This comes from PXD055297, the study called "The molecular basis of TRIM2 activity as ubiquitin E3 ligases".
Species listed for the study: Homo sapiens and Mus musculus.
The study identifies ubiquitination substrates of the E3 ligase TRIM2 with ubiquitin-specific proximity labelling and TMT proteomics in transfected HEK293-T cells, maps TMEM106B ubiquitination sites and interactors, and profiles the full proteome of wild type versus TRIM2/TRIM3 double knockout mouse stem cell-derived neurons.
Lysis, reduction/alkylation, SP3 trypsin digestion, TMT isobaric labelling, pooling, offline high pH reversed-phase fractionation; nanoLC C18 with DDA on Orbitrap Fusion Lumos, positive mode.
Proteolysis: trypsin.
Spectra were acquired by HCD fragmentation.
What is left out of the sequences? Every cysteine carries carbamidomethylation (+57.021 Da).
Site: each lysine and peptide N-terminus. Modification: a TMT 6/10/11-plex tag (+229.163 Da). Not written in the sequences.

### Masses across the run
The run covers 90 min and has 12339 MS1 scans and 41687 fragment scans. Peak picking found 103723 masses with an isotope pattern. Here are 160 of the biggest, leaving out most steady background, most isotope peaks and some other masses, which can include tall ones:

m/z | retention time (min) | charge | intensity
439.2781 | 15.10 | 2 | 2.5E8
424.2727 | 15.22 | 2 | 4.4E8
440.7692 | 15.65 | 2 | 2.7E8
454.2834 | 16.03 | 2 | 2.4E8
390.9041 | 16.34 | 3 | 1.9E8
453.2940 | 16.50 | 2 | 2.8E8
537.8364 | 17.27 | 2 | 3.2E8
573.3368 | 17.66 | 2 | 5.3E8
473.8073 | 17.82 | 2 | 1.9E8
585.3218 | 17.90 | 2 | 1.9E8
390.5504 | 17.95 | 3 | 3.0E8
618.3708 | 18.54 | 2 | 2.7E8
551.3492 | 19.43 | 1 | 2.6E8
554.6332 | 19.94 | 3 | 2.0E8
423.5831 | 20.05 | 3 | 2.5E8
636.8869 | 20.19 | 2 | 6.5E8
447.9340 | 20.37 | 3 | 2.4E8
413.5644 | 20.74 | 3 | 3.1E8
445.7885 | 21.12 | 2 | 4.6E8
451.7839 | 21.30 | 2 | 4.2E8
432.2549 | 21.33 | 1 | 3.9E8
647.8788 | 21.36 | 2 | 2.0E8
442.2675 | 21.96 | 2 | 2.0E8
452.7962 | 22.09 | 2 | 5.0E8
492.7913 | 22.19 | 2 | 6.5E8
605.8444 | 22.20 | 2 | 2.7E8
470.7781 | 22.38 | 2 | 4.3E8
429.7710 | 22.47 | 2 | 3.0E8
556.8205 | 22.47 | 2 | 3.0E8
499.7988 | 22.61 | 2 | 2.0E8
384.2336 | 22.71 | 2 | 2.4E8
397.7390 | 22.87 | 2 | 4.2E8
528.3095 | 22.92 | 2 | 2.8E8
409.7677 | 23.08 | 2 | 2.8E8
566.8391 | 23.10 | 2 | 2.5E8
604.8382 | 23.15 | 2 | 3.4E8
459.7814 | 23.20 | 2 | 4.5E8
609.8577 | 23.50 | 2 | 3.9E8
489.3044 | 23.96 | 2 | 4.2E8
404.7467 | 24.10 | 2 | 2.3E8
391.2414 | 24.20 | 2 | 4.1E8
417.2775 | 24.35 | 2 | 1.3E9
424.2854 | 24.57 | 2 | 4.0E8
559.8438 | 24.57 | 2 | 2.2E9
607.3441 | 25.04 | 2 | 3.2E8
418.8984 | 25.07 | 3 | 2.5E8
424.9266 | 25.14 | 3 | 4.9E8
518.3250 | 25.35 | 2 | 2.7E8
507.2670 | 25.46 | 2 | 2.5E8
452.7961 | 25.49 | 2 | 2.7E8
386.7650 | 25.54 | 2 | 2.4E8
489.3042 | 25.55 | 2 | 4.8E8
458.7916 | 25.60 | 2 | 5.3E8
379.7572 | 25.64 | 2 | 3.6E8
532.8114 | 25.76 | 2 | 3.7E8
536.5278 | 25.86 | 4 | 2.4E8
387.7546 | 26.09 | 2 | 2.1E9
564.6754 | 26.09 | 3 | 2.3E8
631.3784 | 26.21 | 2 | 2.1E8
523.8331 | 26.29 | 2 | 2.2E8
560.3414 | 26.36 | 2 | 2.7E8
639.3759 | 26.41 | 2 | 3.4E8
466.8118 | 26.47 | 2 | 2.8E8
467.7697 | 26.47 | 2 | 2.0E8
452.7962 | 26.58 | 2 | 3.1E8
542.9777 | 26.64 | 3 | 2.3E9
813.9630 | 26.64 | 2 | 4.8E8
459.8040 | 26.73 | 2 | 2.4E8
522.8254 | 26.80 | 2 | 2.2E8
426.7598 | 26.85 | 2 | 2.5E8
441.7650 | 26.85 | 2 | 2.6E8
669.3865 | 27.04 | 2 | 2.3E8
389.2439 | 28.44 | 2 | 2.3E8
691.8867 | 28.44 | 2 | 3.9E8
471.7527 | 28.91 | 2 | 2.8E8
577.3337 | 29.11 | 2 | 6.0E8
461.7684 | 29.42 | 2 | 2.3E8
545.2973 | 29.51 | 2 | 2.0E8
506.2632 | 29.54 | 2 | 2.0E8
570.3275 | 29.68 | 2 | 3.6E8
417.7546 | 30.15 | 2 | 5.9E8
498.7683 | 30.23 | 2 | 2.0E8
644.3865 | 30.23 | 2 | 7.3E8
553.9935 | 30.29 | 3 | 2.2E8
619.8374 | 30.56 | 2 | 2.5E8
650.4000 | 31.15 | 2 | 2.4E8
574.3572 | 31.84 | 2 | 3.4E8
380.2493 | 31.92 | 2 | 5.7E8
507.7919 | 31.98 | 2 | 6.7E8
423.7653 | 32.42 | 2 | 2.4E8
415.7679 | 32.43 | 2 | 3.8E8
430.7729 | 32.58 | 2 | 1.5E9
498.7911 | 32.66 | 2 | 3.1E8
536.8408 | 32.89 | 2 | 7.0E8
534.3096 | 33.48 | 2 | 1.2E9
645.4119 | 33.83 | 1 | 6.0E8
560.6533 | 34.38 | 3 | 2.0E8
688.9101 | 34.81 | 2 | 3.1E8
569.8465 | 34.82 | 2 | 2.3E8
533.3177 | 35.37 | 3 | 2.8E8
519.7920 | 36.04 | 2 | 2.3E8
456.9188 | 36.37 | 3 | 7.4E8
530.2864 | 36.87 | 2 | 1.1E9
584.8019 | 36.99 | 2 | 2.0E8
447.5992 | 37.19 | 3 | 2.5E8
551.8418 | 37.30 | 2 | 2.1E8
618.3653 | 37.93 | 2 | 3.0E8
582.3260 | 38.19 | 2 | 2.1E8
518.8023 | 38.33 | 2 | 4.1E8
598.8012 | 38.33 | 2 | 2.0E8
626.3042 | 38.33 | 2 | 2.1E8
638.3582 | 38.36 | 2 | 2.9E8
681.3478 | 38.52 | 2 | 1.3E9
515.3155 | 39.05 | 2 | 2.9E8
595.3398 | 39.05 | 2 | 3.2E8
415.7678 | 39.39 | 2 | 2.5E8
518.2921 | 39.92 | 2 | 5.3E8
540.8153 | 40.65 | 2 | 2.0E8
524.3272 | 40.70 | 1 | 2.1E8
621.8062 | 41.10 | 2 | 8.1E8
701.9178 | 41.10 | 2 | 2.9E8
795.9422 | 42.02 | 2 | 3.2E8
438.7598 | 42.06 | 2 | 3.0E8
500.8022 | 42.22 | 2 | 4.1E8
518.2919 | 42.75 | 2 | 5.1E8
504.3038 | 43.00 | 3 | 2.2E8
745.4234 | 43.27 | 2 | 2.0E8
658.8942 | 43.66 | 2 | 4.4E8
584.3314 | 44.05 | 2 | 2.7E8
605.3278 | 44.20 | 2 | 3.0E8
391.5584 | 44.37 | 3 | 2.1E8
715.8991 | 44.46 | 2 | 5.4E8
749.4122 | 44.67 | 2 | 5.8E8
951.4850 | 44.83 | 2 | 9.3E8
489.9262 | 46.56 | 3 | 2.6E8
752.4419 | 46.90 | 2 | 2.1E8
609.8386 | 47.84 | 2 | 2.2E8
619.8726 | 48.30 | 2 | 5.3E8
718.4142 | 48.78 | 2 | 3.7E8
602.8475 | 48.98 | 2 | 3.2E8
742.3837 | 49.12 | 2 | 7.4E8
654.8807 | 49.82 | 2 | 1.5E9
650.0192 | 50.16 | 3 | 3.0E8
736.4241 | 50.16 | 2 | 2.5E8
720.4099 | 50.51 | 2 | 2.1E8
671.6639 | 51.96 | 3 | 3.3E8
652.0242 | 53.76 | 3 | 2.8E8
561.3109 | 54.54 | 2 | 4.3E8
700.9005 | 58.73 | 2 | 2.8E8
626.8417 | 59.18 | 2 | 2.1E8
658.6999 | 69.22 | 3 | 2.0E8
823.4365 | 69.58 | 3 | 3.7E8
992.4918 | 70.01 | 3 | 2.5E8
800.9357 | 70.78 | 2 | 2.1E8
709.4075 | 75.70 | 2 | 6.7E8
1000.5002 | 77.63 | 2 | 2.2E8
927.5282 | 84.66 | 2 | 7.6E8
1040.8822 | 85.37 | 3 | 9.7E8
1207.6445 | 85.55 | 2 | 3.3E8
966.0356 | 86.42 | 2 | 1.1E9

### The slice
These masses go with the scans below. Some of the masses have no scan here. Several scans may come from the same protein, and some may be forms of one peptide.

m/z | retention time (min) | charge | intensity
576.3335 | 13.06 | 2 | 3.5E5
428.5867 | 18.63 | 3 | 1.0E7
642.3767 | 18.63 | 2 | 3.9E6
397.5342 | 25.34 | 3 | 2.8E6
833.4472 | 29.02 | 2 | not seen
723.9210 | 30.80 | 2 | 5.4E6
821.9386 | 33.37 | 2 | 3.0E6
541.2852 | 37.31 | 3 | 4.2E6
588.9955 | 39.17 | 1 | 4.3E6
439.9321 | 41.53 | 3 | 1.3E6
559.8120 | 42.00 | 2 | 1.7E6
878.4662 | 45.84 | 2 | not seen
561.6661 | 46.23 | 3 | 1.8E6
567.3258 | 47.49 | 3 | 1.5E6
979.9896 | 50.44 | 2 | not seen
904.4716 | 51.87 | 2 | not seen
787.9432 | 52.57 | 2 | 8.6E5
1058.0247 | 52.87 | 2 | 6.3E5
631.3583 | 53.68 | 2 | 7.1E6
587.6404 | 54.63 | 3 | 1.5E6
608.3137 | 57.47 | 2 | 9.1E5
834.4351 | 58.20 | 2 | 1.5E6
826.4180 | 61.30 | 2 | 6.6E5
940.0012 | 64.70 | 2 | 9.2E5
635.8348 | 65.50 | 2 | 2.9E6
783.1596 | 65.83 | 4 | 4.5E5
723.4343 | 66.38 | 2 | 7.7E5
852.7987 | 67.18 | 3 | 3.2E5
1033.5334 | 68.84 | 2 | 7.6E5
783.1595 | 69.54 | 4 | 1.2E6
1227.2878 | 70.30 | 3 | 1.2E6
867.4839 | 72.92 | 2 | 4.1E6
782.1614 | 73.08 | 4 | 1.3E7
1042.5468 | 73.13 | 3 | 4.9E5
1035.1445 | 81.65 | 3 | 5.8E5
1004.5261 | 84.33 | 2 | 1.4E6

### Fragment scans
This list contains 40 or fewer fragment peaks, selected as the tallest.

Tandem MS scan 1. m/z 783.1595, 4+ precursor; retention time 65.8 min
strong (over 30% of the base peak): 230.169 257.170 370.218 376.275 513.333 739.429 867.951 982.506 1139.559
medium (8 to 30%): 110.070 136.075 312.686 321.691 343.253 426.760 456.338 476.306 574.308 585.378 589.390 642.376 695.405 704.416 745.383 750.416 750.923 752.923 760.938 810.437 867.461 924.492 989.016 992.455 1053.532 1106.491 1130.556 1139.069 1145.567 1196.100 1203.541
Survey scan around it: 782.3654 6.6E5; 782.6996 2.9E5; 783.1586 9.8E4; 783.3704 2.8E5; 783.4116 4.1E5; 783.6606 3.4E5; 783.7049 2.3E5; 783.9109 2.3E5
Ions assigned: y1 +K at 376.275, y2 +H at 513.333, y2++ at 257.170, y3 +E at 642.376, y3++ at 321.691, y4 +P at 739.429, y4++ at 370.218, y5++ +L at 426.760, b1 +L at 343.253, b2 +L at 456.338, b3 +E at 585.378, b7++ at 695.405, b8++ +D at 752.923, b9++ +D at 810.437, b10++ +D at 867.951, b11++ +I at 924.492, b12++ +E at 989.016, b13++ +E at 1053.532, b15++ +GD at 1139.559, b16++ +L at 1196.100, y3-H2O++ at 312.686, b15-H2O++ at 1130.556, immonium H at 110.070, tag ion at 230.169
Hits:
  LLEQW[Trp->Kynurenin]EKDDDIEEGDLPEHK (85%)
From: LRP chaperone MESD (Mesd, Q9ERE7)

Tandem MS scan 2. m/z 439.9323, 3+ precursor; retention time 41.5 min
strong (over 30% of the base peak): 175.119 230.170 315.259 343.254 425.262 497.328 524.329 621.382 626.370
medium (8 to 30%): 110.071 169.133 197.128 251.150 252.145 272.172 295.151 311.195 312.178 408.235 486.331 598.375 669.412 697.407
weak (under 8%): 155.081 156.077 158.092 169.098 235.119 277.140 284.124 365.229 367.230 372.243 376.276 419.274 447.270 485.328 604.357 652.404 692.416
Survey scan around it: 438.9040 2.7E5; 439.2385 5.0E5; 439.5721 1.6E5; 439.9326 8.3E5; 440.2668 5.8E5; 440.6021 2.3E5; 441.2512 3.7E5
Ions assigned: y1 +R at 175.119, y2 +H at 312.178, y3 +I at 425.262, y4 +V at 524.329, y5 +P at 621.382, y5++ at 311.195, y6 +A at 692.416, b1 +L at 343.254, b3 +PG at 497.328, b4 +E at 626.370, b5 +A at 697.407, y1-NH3 at 158.092, y2-NH3 at 295.151, y3-NH3 at 408.235, y5-NH3 at 604.357, a1 at 315.259, a4 at 598.375, a5 at 669.412, int(PG) at 155.081, int(AP) at 169.098, int(PV-CO) at 169.133, int(PV) at 197.128, int(IH) at 251.150, int(PGE) at 284.124, int(PVIH) at 447.270, immonium H at 110.071, tag ion at 230.170
Hits:
  LPGEAPVIHR (99%)
From: Golgi-specific brefeldin A-resistance guanine nucleotide exchange factor 1 (Gbf1, Q6DFZ1)

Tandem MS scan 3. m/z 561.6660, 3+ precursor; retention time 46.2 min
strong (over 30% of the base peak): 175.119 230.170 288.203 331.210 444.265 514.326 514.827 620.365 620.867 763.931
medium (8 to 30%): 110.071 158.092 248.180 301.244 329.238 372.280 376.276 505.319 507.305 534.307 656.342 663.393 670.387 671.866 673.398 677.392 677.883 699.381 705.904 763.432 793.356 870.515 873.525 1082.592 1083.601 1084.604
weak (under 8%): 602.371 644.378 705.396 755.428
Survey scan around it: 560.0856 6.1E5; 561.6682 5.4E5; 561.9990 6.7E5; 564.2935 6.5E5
Ions assigned: y1 +R at 175.119, y3 +GV at 331.210, y6 +PLE at 670.387, y7++ +K at 514.326, y9++ +PD at 620.365, y10++ +D at 677.883, b1 +V at 329.238, b2 +D at 444.265, b4 +PD at 656.342, b5++ +K at 507.305, y1-NH3 at 158.092, y7-H2O++ at 505.319, a1 at 301.244, tag ion at 230.170, y7++ 13C at 514.827
Hits:
  VDPDKPLEGVR (99%)
From: Methenyltetrahydrofolate synthase domain-containing protein (MTHFSD, Q2M296, Homo sapiens)

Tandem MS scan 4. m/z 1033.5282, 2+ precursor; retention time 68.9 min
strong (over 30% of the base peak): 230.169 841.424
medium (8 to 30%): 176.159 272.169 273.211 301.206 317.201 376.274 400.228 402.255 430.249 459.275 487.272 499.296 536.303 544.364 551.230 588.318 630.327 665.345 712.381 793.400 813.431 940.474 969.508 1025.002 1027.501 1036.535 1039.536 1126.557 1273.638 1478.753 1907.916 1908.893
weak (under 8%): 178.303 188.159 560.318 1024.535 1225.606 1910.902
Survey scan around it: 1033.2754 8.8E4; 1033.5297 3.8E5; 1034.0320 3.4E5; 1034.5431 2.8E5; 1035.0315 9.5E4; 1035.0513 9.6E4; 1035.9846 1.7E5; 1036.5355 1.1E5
Ions assigned: y1 +K at 376.274, y2 +C at 536.303, y3 +E at 665.345, y4 +Q at 793.400, y5 +F at 940.474, y6 +V at 1039.536, y7 +W at 1225.606, b1 +A at 301.206, b2 +E at 430.249, b3 +G at 487.272, b5 +PQ at 712.381, b6 +E at 841.424, b7 +W at 1027.501, b8 +V at 1126.557, b9 +F at 1273.638, a1 at 273.211, a2 at 402.255, a3 at 459.275, a6 at 813.431, prec-NH3++ at 1025.002, tag ion at 230.169
Hits:
  AEGPQEWVFQECK (99%)
From: Insulin-degrading enzyme (Ide, Q9JHR7)

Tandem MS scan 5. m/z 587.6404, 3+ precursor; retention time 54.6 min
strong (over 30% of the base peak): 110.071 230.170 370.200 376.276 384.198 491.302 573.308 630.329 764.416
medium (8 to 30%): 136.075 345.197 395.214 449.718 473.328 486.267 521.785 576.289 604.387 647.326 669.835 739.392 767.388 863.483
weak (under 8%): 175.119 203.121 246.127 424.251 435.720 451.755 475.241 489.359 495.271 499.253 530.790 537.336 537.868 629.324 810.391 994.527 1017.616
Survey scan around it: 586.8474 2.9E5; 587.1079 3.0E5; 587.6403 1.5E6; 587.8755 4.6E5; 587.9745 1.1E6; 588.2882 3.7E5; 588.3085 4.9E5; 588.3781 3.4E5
Ions assigned: y1 +K at 376.276, y2 +D at 491.302, y3 +L at 604.387, y4 +C at 764.416, y5 +V at 863.483, y6 +M at 994.527, b1 +D at 345.197, b3 +ID at 573.308, b4 +G at 630.329, b5 +H at 767.388, b5++ at 384.198, b6++ +M at 449.718, b7++ +V at 499.253, a5 at 739.392, immonium H at 110.071, tag ion at 230.170
Hits:
  DIDGHMVCLDK (99%)
From: Phospholipid hydroperoxide glutathione peroxidase GPX4 (Gpx4, O70325)

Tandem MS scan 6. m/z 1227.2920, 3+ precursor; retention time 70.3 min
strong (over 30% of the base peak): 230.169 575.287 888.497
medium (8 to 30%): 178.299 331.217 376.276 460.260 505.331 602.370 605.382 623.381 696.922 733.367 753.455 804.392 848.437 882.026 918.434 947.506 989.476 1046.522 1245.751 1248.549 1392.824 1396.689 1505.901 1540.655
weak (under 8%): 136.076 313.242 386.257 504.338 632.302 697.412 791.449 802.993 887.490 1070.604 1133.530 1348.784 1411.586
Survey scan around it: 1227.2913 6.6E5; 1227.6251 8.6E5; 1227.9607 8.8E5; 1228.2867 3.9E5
Ions assigned: y1 +K at 376.276, y2 +Q at 504.338, y3 +T at 605.382, y5 +GE at 791.449, y6 +P at 888.497, y7 +K at 1245.751, y7++ at 623.381, y8 +F at 1392.824, y8++ at 696.922, y9 +I at 1505.901, y9++ at 753.455, y10++ +V at 802.993, y12++ +GT at 882.026, y15++ +FTE at 1070.604, b1 +T at 331.217, b2 +E at 460.260, b3 +D at 575.287, b4 +G at 632.302, b6 +TA at 804.392, b7 +N at 918.434, b8 +A at 989.476, b10 +GS at 1133.530, b11 +D at 1248.549, b13 +YE at 1540.655, b22++ at 1396.689, int(FK) at 505.331, immonium Y at 136.076, tag ion at 230.169
Hits:
  TEDGTANAGSDYEFTEGTVIFKPGETQK (99%)
From: Sodium/calcium exchanger 1 (Slc8a1, G3X9J1)

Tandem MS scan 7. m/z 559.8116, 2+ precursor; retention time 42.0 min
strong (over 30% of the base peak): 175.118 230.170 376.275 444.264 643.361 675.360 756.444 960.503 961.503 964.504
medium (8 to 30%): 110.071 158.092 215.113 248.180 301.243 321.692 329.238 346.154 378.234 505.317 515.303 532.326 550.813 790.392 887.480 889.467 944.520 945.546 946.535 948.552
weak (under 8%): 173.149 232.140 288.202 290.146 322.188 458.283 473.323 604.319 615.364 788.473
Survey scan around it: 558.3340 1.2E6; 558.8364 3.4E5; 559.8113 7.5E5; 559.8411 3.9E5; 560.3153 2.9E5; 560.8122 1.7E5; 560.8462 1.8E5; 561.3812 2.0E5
Ions assigned: y1 +R at 175.118, y2 +G at 232.140, y5 +QLM at 604.319, y6 +A at 675.360, y7 +D at 790.392, b1 +V at 329.238, b2 +D at 444.264, b3 +A at 515.303, b4 +Q at 643.361, b5 +L at 756.444, b6 +M at 887.480, y1-NH3 at 158.092, y2-NH3 at 215.113, y3-NH3 at 346.154, a1 at 301.243, a4 at 615.364, tag ion at 230.170
Hits:
  VDAQLMGR (99%)
From: Collagen alpha-1(XVI) chain (Col16a1, Q8BLX7)

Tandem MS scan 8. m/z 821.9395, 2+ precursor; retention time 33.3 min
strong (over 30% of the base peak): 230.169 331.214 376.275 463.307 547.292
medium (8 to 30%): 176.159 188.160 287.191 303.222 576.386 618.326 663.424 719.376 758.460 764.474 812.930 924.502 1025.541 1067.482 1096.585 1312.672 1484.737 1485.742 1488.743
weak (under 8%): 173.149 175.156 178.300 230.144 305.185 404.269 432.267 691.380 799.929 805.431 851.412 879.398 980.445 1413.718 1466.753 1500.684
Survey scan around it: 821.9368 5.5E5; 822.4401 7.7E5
Ions assigned: y1 +K at 376.275, y2 +S at 463.307, y3 +L at 576.386, y4 +S at 663.424, y5 +T at 764.474, y6 +C at 924.502, y7 +T at 1025.541, y8 +A at 1096.585, y10 +TD at 1312.672, b1 +T at 331.214, b2 +T at 432.267, b3 +D at 547.292, b4 +A at 618.326, b5 +T at 719.376, b6 +C at 879.398, b7 +T at 980.445, b8 +S at 1067.482, a1 at 303.222, a2 at 404.269, a5 at 691.380, a6 at 851.412, prec-H2O++ at 812.930, tag ion at 230.169
Hits:
  TTDATCTSLSK (99%)
From: F-box/LRR-repeat protein 20 (Fbxl20, Q9CZV8)

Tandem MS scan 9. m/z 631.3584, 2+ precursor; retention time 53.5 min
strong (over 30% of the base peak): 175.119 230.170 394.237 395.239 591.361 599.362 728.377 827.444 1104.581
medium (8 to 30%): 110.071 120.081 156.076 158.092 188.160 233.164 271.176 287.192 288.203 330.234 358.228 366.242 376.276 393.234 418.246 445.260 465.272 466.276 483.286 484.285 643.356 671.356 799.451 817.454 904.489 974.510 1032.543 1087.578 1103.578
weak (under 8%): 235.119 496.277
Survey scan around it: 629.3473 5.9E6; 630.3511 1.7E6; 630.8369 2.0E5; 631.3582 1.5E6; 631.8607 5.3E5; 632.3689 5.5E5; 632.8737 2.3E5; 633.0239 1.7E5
Ions assigned: y1 +R at 175.119, y2 +L at 288.203, y5 +GVF at 591.361, y7 +PE at 817.454, y8 +S at 904.489, b1 +G at 287.192, b2 +A at 358.228, b3 +S at 445.260, b5 +PE at 671.356, b6 +G at 728.377, b7 +V at 827.444, b8 +F at 974.510, y1-NH3 at 158.092, y2-NH3 at 271.176, y3-NH3 at 418.246, y7-H2O at 799.451, a2 at 330.234, a5 at 643.356, immonium F at 120.081, tag ion at 230.170
Hits:
  GASPEGVFLR (99%)
From: Golgi-specific brefeldin A-resistance guanine nucleotide exchange factor 1 (Gbf1, Q6DFZ1)

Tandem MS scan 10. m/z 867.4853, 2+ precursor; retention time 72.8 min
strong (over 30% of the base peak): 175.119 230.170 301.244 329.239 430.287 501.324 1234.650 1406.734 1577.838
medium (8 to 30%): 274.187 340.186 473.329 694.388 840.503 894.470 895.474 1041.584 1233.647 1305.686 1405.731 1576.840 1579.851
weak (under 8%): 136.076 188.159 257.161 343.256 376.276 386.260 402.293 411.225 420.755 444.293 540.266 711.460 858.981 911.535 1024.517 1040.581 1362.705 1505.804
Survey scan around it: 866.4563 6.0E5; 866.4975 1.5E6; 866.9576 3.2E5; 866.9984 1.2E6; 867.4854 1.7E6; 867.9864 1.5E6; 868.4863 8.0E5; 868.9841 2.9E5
Ions assigned: y1 +R at 175.119, y2 +V at 274.187, y4 +GL at 444.293, y6 +YS at 694.388, y8 +AE at 894.470, y11 +PLE at 1233.647, y13 +TA at 1405.731, b1 +V at 329.239, b2 +T at 430.287, b3 +A at 501.324, b5 +PL at 711.460, b6 +E at 840.503, b7 +A at 911.535, b8 +E at 1040.581, y2-NH3 at 257.161, a1 at 301.244, a2 at 402.293, a3 at 473.329, int(PLE) at 340.186, int(APLE) at 411.225, int(PLEAE) at 540.266, immonium Y at 136.076, tag ion at 230.170, y8 13C at 895.474
Hits:
  VTAPLEAEYSGLVR (99%)
From: Integrin alpha-5 (Itga5, P11688)

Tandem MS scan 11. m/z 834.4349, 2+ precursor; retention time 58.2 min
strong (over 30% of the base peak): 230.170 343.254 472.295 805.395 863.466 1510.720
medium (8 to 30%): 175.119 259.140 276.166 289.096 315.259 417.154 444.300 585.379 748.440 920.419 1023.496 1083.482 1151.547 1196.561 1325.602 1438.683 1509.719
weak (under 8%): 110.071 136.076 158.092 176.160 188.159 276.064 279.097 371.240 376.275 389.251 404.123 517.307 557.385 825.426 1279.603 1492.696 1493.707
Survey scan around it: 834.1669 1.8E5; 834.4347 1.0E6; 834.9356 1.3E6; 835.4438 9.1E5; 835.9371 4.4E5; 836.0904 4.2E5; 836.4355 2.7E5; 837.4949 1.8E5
Ions assigned: y1 +R at 175.119, y2 +T at 276.166, y3 +I at 389.251, y4 +Q at 517.307, y6 +CQ at 805.395, y7 +D at 920.419, y8 +Y at 1083.482, y9 +L at 1196.561, y10 +E at 1325.602, b1 +I at 343.254, b2 +E at 472.295, b3 +L at 585.379, b4 +Y at 748.440, b5 +D at 863.466, b6 +C at 1023.496, b7 +Q at 1151.547, b8 +Q at 1279.603, y1-NH3 at 158.092, y2-NH3 at 259.140, y3-H2O at 371.240, a1 at 315.259, a2 at 444.300, a3 at 557.385, prec-H2O++ at 825.426, int(DC) at 276.064, int(YD) at 279.097, int(CQ) at 289.096, int(DCQ) at 404.123, int(CQQ) at 417.154, immonium Y at 136.076, tag ion at 230.170
Hits:
  IELYDCQQITR (99%)
From: F-box/LRR-repeat protein 20 (Fbxl20, Q9CZV8)

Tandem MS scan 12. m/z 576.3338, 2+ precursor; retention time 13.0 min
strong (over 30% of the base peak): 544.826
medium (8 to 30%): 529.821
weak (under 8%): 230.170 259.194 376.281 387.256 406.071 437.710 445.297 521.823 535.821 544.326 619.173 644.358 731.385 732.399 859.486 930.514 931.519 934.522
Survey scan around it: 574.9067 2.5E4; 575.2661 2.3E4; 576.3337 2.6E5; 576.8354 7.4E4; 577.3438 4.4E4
Ions assigned: nothing assigned
Hits: none found

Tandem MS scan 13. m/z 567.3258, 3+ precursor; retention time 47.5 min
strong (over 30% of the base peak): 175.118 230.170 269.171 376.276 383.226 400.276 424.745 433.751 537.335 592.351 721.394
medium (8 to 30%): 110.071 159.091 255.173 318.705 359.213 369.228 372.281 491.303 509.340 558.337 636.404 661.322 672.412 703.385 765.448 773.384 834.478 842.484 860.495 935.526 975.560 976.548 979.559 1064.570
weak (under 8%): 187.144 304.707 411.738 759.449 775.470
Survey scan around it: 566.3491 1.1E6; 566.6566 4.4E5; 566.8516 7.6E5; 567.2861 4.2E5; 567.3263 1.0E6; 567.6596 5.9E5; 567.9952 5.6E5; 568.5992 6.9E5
Ions assigned: y1 +K at 376.276, y2 +D at 491.303, y3 +T at 592.351, y4 +E at 721.394, y5 +L at 834.478, y6 +T at 935.526, y7 +E at 1064.570, b2 +GI at 400.276, b3 +H at 537.335, b3++ at 269.171, b4 +V at 636.404, b4++ at 318.705, b5 +E at 765.448, b5++ at 383.226, b6++ +T at 433.751, y4-H2O at 703.385, b6-H2O++ at 424.745, a2 at 372.281, a3 at 509.340, immonium H at 110.071, tag ion at 230.170
Hits:
  GIHVETLETDK (99%)
From: Poly(A)-specific ribonuclease PARN (Parn, Q8VDG3)

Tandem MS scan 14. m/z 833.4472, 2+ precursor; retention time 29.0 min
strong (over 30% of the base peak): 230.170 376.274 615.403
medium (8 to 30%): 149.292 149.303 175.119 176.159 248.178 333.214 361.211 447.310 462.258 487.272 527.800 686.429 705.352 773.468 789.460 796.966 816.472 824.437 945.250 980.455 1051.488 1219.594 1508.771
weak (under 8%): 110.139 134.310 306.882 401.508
Ions assigned: y1 +K at 376.274, y2 +A at 447.310, y4 +PA at 615.403, y5 +A at 686.429, y6 +S at 773.468, b1 +M at 361.211, b2 +T at 462.258, b4 +EN at 705.352, b7 +STS at 980.455, b8 +A at 1051.488, b10 +PA at 1219.594, a1 at 333.214, prec-H2O++ at 824.437, tag ion at 230.170
Hits:
  MTENSTSAPAAK (99%)
From: Histone H1.0 (H1-0, P10922)

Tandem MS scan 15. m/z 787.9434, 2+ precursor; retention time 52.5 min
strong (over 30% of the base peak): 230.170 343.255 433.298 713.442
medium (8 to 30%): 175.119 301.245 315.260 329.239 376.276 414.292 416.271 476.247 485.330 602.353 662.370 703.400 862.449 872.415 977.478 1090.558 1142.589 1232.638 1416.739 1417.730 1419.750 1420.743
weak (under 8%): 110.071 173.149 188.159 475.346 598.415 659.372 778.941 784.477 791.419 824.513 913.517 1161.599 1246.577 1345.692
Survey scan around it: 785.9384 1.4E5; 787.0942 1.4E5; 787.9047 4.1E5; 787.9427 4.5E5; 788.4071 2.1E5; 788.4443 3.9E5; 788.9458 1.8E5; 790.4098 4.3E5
Ions assigned: y1 +K at 376.276, y2 +G at 433.298, y4 +ND at 662.370, y5 +E at 791.419, y6 +A at 862.449, y7 +D at 977.478, y8 +L at 1090.558, y9 +A at 1161.599, y10 +A at 1232.638, b1 +I at 343.255, b2 +A at 414.292, b3 +A at 485.330, b4 +L at 598.415, b5 +D at 713.442, b6 +A at 784.477, b7 +E at 913.517, b9 +ND at 1142.589, y2-NH3 at 416.271, a1 at 315.260, prec-H2O++ at 778.941, tag ion at 230.170
Hits:
  IAALDAENDGK (99%)
From: Eukaryotic translation initiation factor 2-alpha kinase 3 (Eif2ak3, Q9Z2B5)

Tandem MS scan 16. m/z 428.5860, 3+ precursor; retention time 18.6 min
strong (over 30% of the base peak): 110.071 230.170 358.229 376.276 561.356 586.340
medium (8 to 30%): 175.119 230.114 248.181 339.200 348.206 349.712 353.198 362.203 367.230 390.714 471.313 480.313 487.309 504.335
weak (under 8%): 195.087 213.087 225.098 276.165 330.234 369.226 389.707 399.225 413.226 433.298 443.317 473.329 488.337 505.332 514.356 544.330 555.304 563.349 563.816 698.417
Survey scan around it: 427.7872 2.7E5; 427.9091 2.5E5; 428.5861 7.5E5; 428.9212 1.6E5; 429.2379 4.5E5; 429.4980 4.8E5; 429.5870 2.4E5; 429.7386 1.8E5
Ions assigned: y1 +K at 376.276, y2 +Q at 504.335, y3 +G at 561.356, b1 +H at 367.230, b2 +L at 480.313, b5++ +EGG at 362.203, b6++ +G at 390.714, y2-NH3 at 487.309, y3-NH3 at 544.330, b5-H2O++ at 353.198, immonium H at 110.071, tag ion at 230.170
Hits:
  HLEGGGQK (95%)
From: Golgi-specific brefeldin A-resistance guanine nucleotide exchange factor 1 (Gbf1, Q6DFZ1)

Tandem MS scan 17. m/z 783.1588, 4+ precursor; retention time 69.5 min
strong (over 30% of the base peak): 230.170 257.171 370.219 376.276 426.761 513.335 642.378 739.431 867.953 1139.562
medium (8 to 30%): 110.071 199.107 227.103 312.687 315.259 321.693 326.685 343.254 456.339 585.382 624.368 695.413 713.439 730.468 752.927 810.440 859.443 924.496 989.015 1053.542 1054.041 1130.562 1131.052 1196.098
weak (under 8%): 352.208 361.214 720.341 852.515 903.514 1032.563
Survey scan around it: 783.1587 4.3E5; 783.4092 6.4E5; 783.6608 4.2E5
Same precursor as scan 1, but 4 min later. Shared peaks include that scan's y1, y2, y2++, y3, y3++, y4, y4++ and y5++.
Ions assigned: y1 +K at 376.276, y2 +H at 513.335, y2++ at 257.171, y3 +E at 642.378, y3++ at 321.693, y4 +P at 739.431, y4++ at 370.219, y5 +L at 852.515, y5++ at 426.761, b1 +L at 343.254, b2 +L at 456.339, b3 +E at 585.382, b4 +Q at 713.439, b5 +W[Trp->Kynurenin] at 903.514, b6 +E at 1032.563, b7++ +K at 695.413, b8++ +D at 752.927, b9++ +D at 810.440, b10++ +D at 867.953, b11++ +I at 924.496, b12++ +E at 989.015, b13++ +E at 1053.542, b15++ +GD at 1139.562, b16++ +L at 1196.098, y3-H2O at 624.368, y3-H2O++ at 312.687, y4-H2O++ at 361.214, b10-NH3++ at 859.443, b15-H2O++ at 1130.562, b15-NH3++ at 1131.052, a1 at 315.259, int(PE-CO) at 199.107, int(PE) at 227.103, immonium H at 110.071, tag ion at 230.170, b13++ 13C at 1054.041
Hits:
  LLEQW[Trp->Kynurenin]EKDDDIEEGDLPEHK (90%)
From: LRP chaperone MESD (Mesd, Q9ERE7)

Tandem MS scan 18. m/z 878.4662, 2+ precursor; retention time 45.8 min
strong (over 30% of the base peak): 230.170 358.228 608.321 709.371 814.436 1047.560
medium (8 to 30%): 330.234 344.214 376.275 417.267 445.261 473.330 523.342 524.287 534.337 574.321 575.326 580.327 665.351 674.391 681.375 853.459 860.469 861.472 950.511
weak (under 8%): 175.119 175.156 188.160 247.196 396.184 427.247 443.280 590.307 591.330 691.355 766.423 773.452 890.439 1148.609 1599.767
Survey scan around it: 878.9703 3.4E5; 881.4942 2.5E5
Ions assigned: y1 +K at 376.275, y2 +F at 523.342, y4 +NE at 766.423, y5 +S at 853.459, y6 +P at 950.511, y7 +P at 1047.560, y7++ at 524.287, y8 +T at 1148.609, b1 +Q at 358.228, b2 +S at 445.261, b3 +Y at 608.321, b4 +T at 709.371, b2-H2O at 427.247, b3-H2O at 590.307, b4-H2O at 691.355, a1 at 330.234, a2 at 417.267, a3 at 580.327, a4 at 681.375, int(PPSN) at 396.184, tag ion at 230.170
Hits:
  QSYTPPSNEFK (99%)
From: Polycomb protein SCMH1 (Scmh1, Q8K214)

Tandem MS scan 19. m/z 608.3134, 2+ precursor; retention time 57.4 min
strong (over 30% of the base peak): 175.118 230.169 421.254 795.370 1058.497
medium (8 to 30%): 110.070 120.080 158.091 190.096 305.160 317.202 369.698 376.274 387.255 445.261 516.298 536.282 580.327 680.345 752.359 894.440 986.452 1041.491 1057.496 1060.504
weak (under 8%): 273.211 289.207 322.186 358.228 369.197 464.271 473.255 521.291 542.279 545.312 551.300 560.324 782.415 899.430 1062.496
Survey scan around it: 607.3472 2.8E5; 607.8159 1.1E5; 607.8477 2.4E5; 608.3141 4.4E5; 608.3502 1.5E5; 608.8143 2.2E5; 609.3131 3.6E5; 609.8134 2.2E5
Ions assigned: y1 +R at 175.118, y2 +F at 322.186, y3 +V at 421.254, y4 +D at 536.282, y6 +SE at 752.359, y7 +F at 899.430, b1 +S at 317.202, b2 +F at 464.271, b3 +S at 551.300, b4 +E at 680.345, b5 +D at 795.370, b6 +V at 894.440, b7 +F at 1041.491, y1-NH3 at 158.091, y2-NH3 at 305.160, a1 at 289.207, immonium F at 120.080, tag ion at 230.169
Hits:
  SFSEDVFR (99%)
From: A kinase anchor protein 11 (Akap11, E9Q777)

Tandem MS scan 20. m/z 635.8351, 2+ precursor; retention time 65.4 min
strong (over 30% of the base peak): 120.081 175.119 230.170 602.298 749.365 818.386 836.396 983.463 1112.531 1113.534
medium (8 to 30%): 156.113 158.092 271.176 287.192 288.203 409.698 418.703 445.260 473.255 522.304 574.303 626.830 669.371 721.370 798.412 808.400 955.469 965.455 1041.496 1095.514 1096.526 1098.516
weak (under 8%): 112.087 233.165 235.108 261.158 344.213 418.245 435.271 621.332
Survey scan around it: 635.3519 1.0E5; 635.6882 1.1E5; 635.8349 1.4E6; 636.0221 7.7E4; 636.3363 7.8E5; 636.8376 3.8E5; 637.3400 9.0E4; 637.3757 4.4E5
Ions assigned: y1 +R at 175.119, y2 +L at 288.203, y3 +F at 435.271, y4 +S at 522.304, y5 +F at 669.371, y6 +E at 798.412, b1 +G at 287.192, b2 +G at 344.213, b3 +E at 473.255, b4 +E at 602.298, b5 +F at 749.365, b6 +S at 836.396, b7 +F at 983.463, y1-NH3 at 158.092, y2-NH3 at 271.176, y3-NH3 at 418.245, b6-H2O at 818.386, b7-H2O at 965.455, a3 at 445.260, a4 at 574.303, a5 at 721.370, a6 at 808.400, a7 at 955.469, prec-H2O++ at 626.830, int(FL-CO) at 233.165, int(FS) at 235.108, int(FL) at 261.158, immonium R-NH3 at 112.087, immonium F at 120.081, tag ion at 230.170
Hits:
  GGEEFSFLR (99%)
From: Neuroserpin (Serpini1, O35684)

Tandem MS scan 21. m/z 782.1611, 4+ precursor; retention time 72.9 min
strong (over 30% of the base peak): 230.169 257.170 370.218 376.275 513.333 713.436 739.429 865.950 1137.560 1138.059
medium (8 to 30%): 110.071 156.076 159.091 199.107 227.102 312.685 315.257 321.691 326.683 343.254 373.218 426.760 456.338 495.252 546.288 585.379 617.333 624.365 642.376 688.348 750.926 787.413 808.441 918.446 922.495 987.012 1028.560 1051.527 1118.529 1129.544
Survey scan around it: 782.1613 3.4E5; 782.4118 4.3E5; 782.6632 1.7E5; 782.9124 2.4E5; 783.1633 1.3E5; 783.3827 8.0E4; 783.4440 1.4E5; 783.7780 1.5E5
Compared with scan 17, this peptide measures about 3.99 Da lighter. Recurring here: that scan's y1, y2, y2++, y3, y3++, y4, y4++ and y5++. Moved by the same mass, divided by the ion's charge: scan 17's b6 to 1028.560, b8++ to 750.926, b9++ to 808.441, b10++ to 865.950, b11++ to 922.495.
Ions assigned: y1 +K at 376.275, y2 +H at 513.333, y2++ at 257.170, y3 +E at 642.376, y3++ at 321.691, y4 +P at 739.429, y4++ at 370.218, y5++ +L at 426.760, b1 +L at 343.254, b2 +L at 456.338, b3 +E at 585.379, b4 +Q at 713.436, b6 +WE at 1028.560, b8++ +KD at 750.926, b9++ +D at 808.441, b10++ +D at 865.950, b11++ +I at 922.495, b12++ +E at 987.012, b13++ +E at 1051.527, b15++ +GD at 1137.560, y3-H2O at 624.365, y3-H2O++ at 312.685, a1 at 315.257, int(PE-CO) at 199.107, int(PE) at 227.102, immonium H at 110.071, immonium W at 159.091, tag ion at 230.169, b15++ 13C at 1138.059
Hits:
  LLEQWEKDDDIEEGDLPEHK (99%)
From: LRP chaperone MESD (Mesd, Q9ERE7)

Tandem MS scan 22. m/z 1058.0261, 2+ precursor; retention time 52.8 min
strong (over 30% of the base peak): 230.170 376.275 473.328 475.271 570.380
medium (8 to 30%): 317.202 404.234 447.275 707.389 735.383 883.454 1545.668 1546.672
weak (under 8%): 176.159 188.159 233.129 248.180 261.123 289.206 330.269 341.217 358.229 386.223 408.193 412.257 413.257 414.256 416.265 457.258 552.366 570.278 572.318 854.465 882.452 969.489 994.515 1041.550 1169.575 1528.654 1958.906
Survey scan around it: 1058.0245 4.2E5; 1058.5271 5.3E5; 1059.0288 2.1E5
Ions assigned: y1 +K at 376.275, y2 +P at 473.328, y3 +P at 570.380, b1 +S at 317.202, b2 +S at 404.234, b3 +A at 475.271, b4 +P at 572.318, b5 +Y at 735.383, b6 +F at 882.452, b7 +S at 969.489, b9 +AE at 1169.575, b12 +CTD at 1545.668, y3-H2O at 552.366, b2-H2O at 386.223, b3-H2O at 457.258, a1 at 289.206, a3 at 447.275, a5 at 707.389, a6 at 854.465, int(PY-CO) at 233.129, int(PY) at 261.123, int(PYF) at 408.193, tag ion at 230.170
Hits:
  SSAPYFSAECTDPPK (99%)
From: TBC domain-containing protein kinase-like protein (Tbck, Q8BM85)

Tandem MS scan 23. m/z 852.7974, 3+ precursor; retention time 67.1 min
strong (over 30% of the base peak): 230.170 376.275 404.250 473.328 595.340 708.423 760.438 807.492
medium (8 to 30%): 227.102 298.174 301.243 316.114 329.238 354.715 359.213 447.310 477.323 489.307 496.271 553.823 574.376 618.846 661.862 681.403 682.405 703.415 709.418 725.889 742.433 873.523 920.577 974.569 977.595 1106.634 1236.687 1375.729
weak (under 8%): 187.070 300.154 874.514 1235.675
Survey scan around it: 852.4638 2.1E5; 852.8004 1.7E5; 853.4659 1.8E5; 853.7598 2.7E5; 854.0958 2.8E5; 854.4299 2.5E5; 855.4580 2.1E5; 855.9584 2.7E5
Ions assigned: y1 +K at 376.275, y2 +P at 473.328, y3 +T at 574.376, y4 +E at 703.415, y5 +G at 760.438, y6 +L at 873.523, y7 +T at 974.569, b1 +E at 359.213, b2 +H at 496.271, b3 +V at 595.340, b3++ at 298.174, b4 +L at 708.423, b4++ at 354.715, b5 +V at 807.492, b5++ at 404.250, b6 +L at 920.577, b7 +G at 977.595, b7++ at 489.307, b8 +E at 1106.634, b8++ at 553.823, b9 +E at 1235.675, b10++ +S at 661.862, b11++ +Q at 725.889, y5-H2O at 742.433, int(GE) at 187.070, int(LGE) at 300.154, int(GEE) at 316.114, tag ion at 230.170, b9 13C at 1236.687
Hits:
  EHVLVLGEESQMTLGETPK picked at isotope +1 (99%)
From: A kinase anchor protein 11 (Akap11, E9Q777)

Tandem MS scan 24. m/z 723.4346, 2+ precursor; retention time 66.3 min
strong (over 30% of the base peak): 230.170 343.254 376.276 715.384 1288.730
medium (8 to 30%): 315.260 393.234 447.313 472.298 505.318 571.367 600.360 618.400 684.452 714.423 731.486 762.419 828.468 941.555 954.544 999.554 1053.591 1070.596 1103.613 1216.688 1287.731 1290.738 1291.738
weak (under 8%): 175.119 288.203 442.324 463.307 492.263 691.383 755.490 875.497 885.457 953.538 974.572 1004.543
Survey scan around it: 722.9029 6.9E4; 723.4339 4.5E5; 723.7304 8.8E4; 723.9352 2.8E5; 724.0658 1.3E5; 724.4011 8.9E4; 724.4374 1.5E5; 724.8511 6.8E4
Ions assigned: y1 +K at 376.276, y2 +E at 505.318, y3 +L at 618.400, y4 +I at 731.486, y6 +QD at 974.572, y7 +E at 1103.613, b1 +L at 343.254, b2 +E at 472.298, b3 +Q at 600.360, b4 +D at 715.384, b5 +I at 828.468, b6 +L at 941.555, b7 +E at 1070.596, a1 at 315.260, tag ion at 230.170
Hits:
  LEQDILEK (65%)
  IEQDLLEK (30%)
These differ only by I and L, which have the same mass.
From: Kinesin-like protein KIF20B (KIF20B, Q96Q89, Homo sapiens) (or a close relative)

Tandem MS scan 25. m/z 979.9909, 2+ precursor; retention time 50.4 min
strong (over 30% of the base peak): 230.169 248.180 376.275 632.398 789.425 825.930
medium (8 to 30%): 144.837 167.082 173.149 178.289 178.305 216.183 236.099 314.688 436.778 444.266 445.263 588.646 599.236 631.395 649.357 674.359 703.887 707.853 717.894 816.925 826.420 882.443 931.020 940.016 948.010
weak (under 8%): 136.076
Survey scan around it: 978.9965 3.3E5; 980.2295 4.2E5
Ions assigned: nothing assigned
Hits: unknown

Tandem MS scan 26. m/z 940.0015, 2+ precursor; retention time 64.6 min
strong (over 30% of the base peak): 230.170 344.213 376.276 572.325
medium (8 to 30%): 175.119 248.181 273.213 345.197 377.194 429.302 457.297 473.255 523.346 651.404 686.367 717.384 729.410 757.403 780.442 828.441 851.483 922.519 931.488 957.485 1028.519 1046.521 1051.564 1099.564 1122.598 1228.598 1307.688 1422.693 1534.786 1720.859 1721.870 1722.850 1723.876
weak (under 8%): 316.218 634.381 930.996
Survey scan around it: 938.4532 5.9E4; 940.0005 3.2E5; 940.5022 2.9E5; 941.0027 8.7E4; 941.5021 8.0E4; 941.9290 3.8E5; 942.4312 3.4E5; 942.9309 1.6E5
Ions assigned: y1 +K at 376.276, y2 +F at 523.346, y3 +Q at 651.404, y4 +E at 780.442, y5 +A at 851.483, y6 +A at 922.519, y7 +E at 1051.564, y8 +A at 1122.598, y10 +NA at 1307.688, b1 +N at 344.213, b2 +L at 457.297, b3 +D at 572.325, b4 +N at 686.367, b5 +A at 757.403, b6 +A at 828.441, b7 +E at 957.485, b8 +A at 1028.519, b9 +A at 1099.564, b10 +E at 1228.598, y3-NH3 at 634.381, a1 at 316.218, a2 at 429.302, a5 at 729.410, prec-H2O++ at 930.996, prec-NH3++ at 931.488, tag ion at 230.170
Hits:
  NLDNAAEAAEQFK (99%)
From: DnaJ homolog subfamily C member 21 (Dnajc21, E9Q8D0)

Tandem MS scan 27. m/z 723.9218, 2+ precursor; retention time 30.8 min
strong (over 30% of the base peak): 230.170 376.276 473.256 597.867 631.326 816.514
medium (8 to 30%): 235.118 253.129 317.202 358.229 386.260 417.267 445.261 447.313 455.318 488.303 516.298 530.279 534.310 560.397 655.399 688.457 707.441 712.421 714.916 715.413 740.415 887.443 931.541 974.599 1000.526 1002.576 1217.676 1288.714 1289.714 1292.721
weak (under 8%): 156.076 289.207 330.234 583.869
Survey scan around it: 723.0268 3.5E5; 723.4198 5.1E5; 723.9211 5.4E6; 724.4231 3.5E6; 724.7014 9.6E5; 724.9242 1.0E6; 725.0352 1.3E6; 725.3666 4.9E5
Ions assigned: y1 +K at 376.276, y2 +A at 447.313, y3 +L at 560.397, y5 +GA at 688.457, y7 +GA at 816.514, y8 +N[Deamidated] at 931.541, y9 +A at 1002.576, b1 +S at 317.202, b2 +Q at 445.261, b3 +A at 516.298, b4 +N[Deamidated] at 631.326, b8 at 887.443, b9 +L at 1000.526, a1 at 289.207, a2 at 417.267, a3 at 488.303, prec-H2O++ at 714.916, prec-NH3++ at 715.413, tag ion at 230.170
Hits:
  SQAN[Deamidated]GAGALAK (99%)
From: Poly(A)-specific ribonuclease PARN (Parn, Q8VDG3)

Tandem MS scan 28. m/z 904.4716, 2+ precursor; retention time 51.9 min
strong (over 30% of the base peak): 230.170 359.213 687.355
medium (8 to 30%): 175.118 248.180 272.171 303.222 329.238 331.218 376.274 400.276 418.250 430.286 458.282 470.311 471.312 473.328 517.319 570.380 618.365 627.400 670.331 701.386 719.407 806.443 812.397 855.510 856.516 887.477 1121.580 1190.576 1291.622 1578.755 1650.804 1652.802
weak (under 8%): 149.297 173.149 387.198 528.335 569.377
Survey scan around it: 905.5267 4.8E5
Ions assigned: y1 +R at 175.118, y5 at 687.355, y10 at 1190.576, y11 +T at 1291.622, b1 +T at 331.218, b2 +S at 418.250, b3 +V at 517.319, b4 +T at 618.365, b5 +T at 719.407, b6 +S at 806.443, b9 +VSE at 1121.580, y3-NH3 at 387.198, y5-NH3 at 670.331, a1 at 303.222, tag ion at 230.170
Hits:
  TSVTTSVSEPWTQR (99%)
From: A kinase anchor protein 11 (Akap11, E9Q777)

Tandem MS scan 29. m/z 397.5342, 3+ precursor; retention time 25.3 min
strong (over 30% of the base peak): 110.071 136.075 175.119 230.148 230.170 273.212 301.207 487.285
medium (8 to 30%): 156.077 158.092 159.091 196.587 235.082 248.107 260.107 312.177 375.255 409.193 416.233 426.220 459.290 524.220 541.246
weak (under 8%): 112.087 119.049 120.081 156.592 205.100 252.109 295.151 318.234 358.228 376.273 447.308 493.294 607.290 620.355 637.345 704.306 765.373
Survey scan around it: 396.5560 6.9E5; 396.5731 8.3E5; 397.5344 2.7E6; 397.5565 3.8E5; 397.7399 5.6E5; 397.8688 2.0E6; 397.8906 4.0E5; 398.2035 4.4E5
Ions assigned: y1 +R at 175.119, y2 +H at 312.177, y2++ at 156.592, y3 +N at 426.220, y4 +D at 541.246, y5 +Y at 704.306, b1 +A at 301.207, b2 +W at 487.285, b4 +YD at 765.373, y1-NH3 at 158.092, y2-NH3 at 295.151, y3-NH3 at 409.193, y3-NH3++ at 205.100, y4-NH3 at 524.220, a1 at 273.212, a2 at 459.290, int(NH) at 252.109, immonium H at 110.071, immonium R-NH3 at 112.087, immonium Y at 136.075, immonium W at 159.091, tag ion at 230.170
Hits:
  AWYDNHR (99%)
From: DnaJ homolog subfamily C member 21 (Dnajc21, E9Q8D0)

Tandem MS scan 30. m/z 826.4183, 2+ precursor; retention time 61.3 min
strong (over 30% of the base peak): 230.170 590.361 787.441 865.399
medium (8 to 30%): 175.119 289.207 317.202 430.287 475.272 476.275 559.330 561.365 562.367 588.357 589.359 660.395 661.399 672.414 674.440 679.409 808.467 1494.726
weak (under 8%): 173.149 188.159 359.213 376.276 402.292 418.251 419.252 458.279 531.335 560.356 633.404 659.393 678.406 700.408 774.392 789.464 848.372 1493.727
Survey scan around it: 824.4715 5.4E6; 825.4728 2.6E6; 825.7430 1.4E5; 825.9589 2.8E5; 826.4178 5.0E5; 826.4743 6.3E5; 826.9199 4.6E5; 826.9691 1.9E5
Ions assigned: y1 +R at 175.119, y7 at 865.399, b1 +S at 317.202, b2 +L at 430.287, b3 +E at 559.330, b4 +L at 672.414, b5 +D at 787.441, y7-NH3 at 848.372, a1 at 289.207, a2 at 402.292, a3 at 531.335, tag ion at 230.170
Hits:
  SLELDPCTGFQR (99%)
From: Poly(A)-specific ribonuclease PARN (Parn, Q8VDG3)

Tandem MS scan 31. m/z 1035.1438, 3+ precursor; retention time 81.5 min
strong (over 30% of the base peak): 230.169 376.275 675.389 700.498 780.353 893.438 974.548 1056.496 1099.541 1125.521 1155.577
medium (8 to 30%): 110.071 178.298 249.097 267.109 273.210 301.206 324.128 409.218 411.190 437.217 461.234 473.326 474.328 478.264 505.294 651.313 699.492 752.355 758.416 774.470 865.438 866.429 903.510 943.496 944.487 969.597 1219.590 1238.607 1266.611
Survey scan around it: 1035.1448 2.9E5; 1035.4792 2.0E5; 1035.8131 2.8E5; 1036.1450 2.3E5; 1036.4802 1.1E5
Ions assigned: nothing assigned
Hits: no peptide assigned

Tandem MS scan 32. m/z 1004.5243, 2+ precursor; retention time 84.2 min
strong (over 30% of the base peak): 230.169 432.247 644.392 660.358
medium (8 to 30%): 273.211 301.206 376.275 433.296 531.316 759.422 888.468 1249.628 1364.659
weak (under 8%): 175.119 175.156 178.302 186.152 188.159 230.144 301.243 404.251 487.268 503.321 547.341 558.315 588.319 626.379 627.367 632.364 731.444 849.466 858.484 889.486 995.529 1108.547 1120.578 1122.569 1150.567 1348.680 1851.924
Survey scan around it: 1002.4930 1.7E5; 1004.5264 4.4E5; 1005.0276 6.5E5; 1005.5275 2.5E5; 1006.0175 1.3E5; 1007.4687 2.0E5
Ions assigned: y1 +K at 376.275, y2 +G at 433.296, y3 +N at 547.341, y4 +P at 644.392, y6 +VD at 858.484, y8 +DF at 1120.578, y10 +VE at 1348.680, b1 +A at 301.206, b2 +M at 432.247, b3 +V at 531.316, b4 +E at 660.358, b5 +V at 759.422, b6 +E at 888.468, b8 +DF at 1150.567, b9 +V at 1249.628, b10 +D at 1364.659, y4-H2O at 626.379, y4-NH3 at 627.367, a1 at 273.211, a2 at 404.251, a3 at 503.321, a4 at 632.364, a8 at 1122.569, tag ion at 230.169
Hits:
  AMVEVEDFVDPNGK (99%)
From: Golgi-specific brefeldin A-resistance guanine nucleotide exchange factor 1 (Gbf1, Q6DFZ1)

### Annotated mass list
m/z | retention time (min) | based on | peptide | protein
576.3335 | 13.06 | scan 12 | unknown | -
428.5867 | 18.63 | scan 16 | HLEGGGQK | Gbf1
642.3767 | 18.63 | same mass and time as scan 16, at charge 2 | HLEGGGQK | Gbf1
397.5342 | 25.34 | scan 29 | AWYDNHR | Dnajc21
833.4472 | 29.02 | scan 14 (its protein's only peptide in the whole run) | MTENSTSAPAAK | H1-0 (rests on one peptide)
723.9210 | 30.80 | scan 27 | SQAN[Deamidated]GAGALAK | Parn
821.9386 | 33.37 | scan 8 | TTDATCTSLSK | Fbxl20
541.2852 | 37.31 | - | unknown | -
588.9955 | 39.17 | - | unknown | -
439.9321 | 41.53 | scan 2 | LPGEAPVIHR | Gbf1
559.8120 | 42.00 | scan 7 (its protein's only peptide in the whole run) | VDAQLMGR | Col16a1 (rests on one peptide)
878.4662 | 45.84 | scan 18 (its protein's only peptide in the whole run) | QSYTPPSNEFK | Scmh1 (rests on one peptide)
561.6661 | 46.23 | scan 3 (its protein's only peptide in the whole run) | VDPDKPLEGVR | MTHFSD (rests on one peptide)
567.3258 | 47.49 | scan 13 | GIHVETLETDK | Parn
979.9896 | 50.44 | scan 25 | unknown | -
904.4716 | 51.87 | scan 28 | TSVTTSVSEPWTQR | Akap11
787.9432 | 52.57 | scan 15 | IAALDAENDGK | Eif2ak3
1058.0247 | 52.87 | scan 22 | SSAPYFSAECTDPPK | Tbck
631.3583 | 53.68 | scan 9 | GASPEGVFLR | Gbf1
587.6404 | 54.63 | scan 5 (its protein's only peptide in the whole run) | DIDGHMVCLDK | Gpx4 (rests on one peptide)
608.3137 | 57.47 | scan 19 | SFSEDVFR | Akap11
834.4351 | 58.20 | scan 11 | IELYDCQQITR | Fbxl20
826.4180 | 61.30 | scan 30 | SLELDPCTGFQR | Parn
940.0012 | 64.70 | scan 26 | NLDNAAEAAEQFK | Dnajc21
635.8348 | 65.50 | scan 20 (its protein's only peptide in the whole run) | GGEEFSFLR | Serpini1 (rests on one peptide)
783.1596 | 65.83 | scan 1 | LLEQW[Trp->Kynurenin]EKDDDIEEGDLPEHK | Mesd
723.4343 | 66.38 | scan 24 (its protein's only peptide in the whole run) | LEQDILEK (I or L uncertain) | KIF20B (or a close relative) (rests on one peptide)
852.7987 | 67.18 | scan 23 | EHVLVLGEESQMTLGETPK picked at isotope +1 | Akap11
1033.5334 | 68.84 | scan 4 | AEGPQEWVFQECK | Ide
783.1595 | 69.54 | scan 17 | LLEQW[Trp->Kynurenin]EKDDDIEEGDLPEHK | Mesd
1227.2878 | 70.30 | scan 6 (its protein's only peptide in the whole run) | TEDGTANAGSDYEFTEGTVIFKPGETQK | Slc8a1 (rests on one peptide)
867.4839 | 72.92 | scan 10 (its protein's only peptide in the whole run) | VTAPLEAEYSGLVR | Itga5 (rests on one peptide)
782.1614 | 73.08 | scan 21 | LLEQWEKDDDIEEGDLPEHK | Mesd
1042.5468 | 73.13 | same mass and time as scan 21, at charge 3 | LLEQWEKDDDIEEGDLPEHK | Mesd
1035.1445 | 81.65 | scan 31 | unknown | -
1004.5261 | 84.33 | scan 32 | AMVEVEDFVDPNGK | Gbf1

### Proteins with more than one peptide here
- Scans 2, 9, 16 and 32: 4 peptides of Golgi-specific brefeldin A-resistance guanine nucleotide exchange factor 1 (Gbf1, Q6DFZ1). These scans cover residues 791-800, 907-916, 1046-1059 and 1524-1531 of its 1861 residues.
- Scans 8 and 11: 2 peptides of F-box/LRR-repeat protein 20 (Fbxl20, Q9CZV8). These scans cover residues 130-140 and 384-394 of its 436 residues.
- Scans 13, 27 and 30: 3 peptides of Poly(A)-specific ribonuclease PARN (Parn, Q8VDG3). These scans cover residues 151-161, 192-203 and 217-227 of its 624 residues.
- Scans 19, 23 and 28: 3 peptides of A kinase anchor protein 11 (Akap11, E9Q777). These scans cover residues 21-28, 268-281 and 961-979 of its 1894 residues.
- Scans 26 and 29: 2 peptides of DnaJ homolog subfamily C member 21 (Dnajc21, E9Q8D0). These scans cover residues 35-47 and 63-69 of its 531 residues.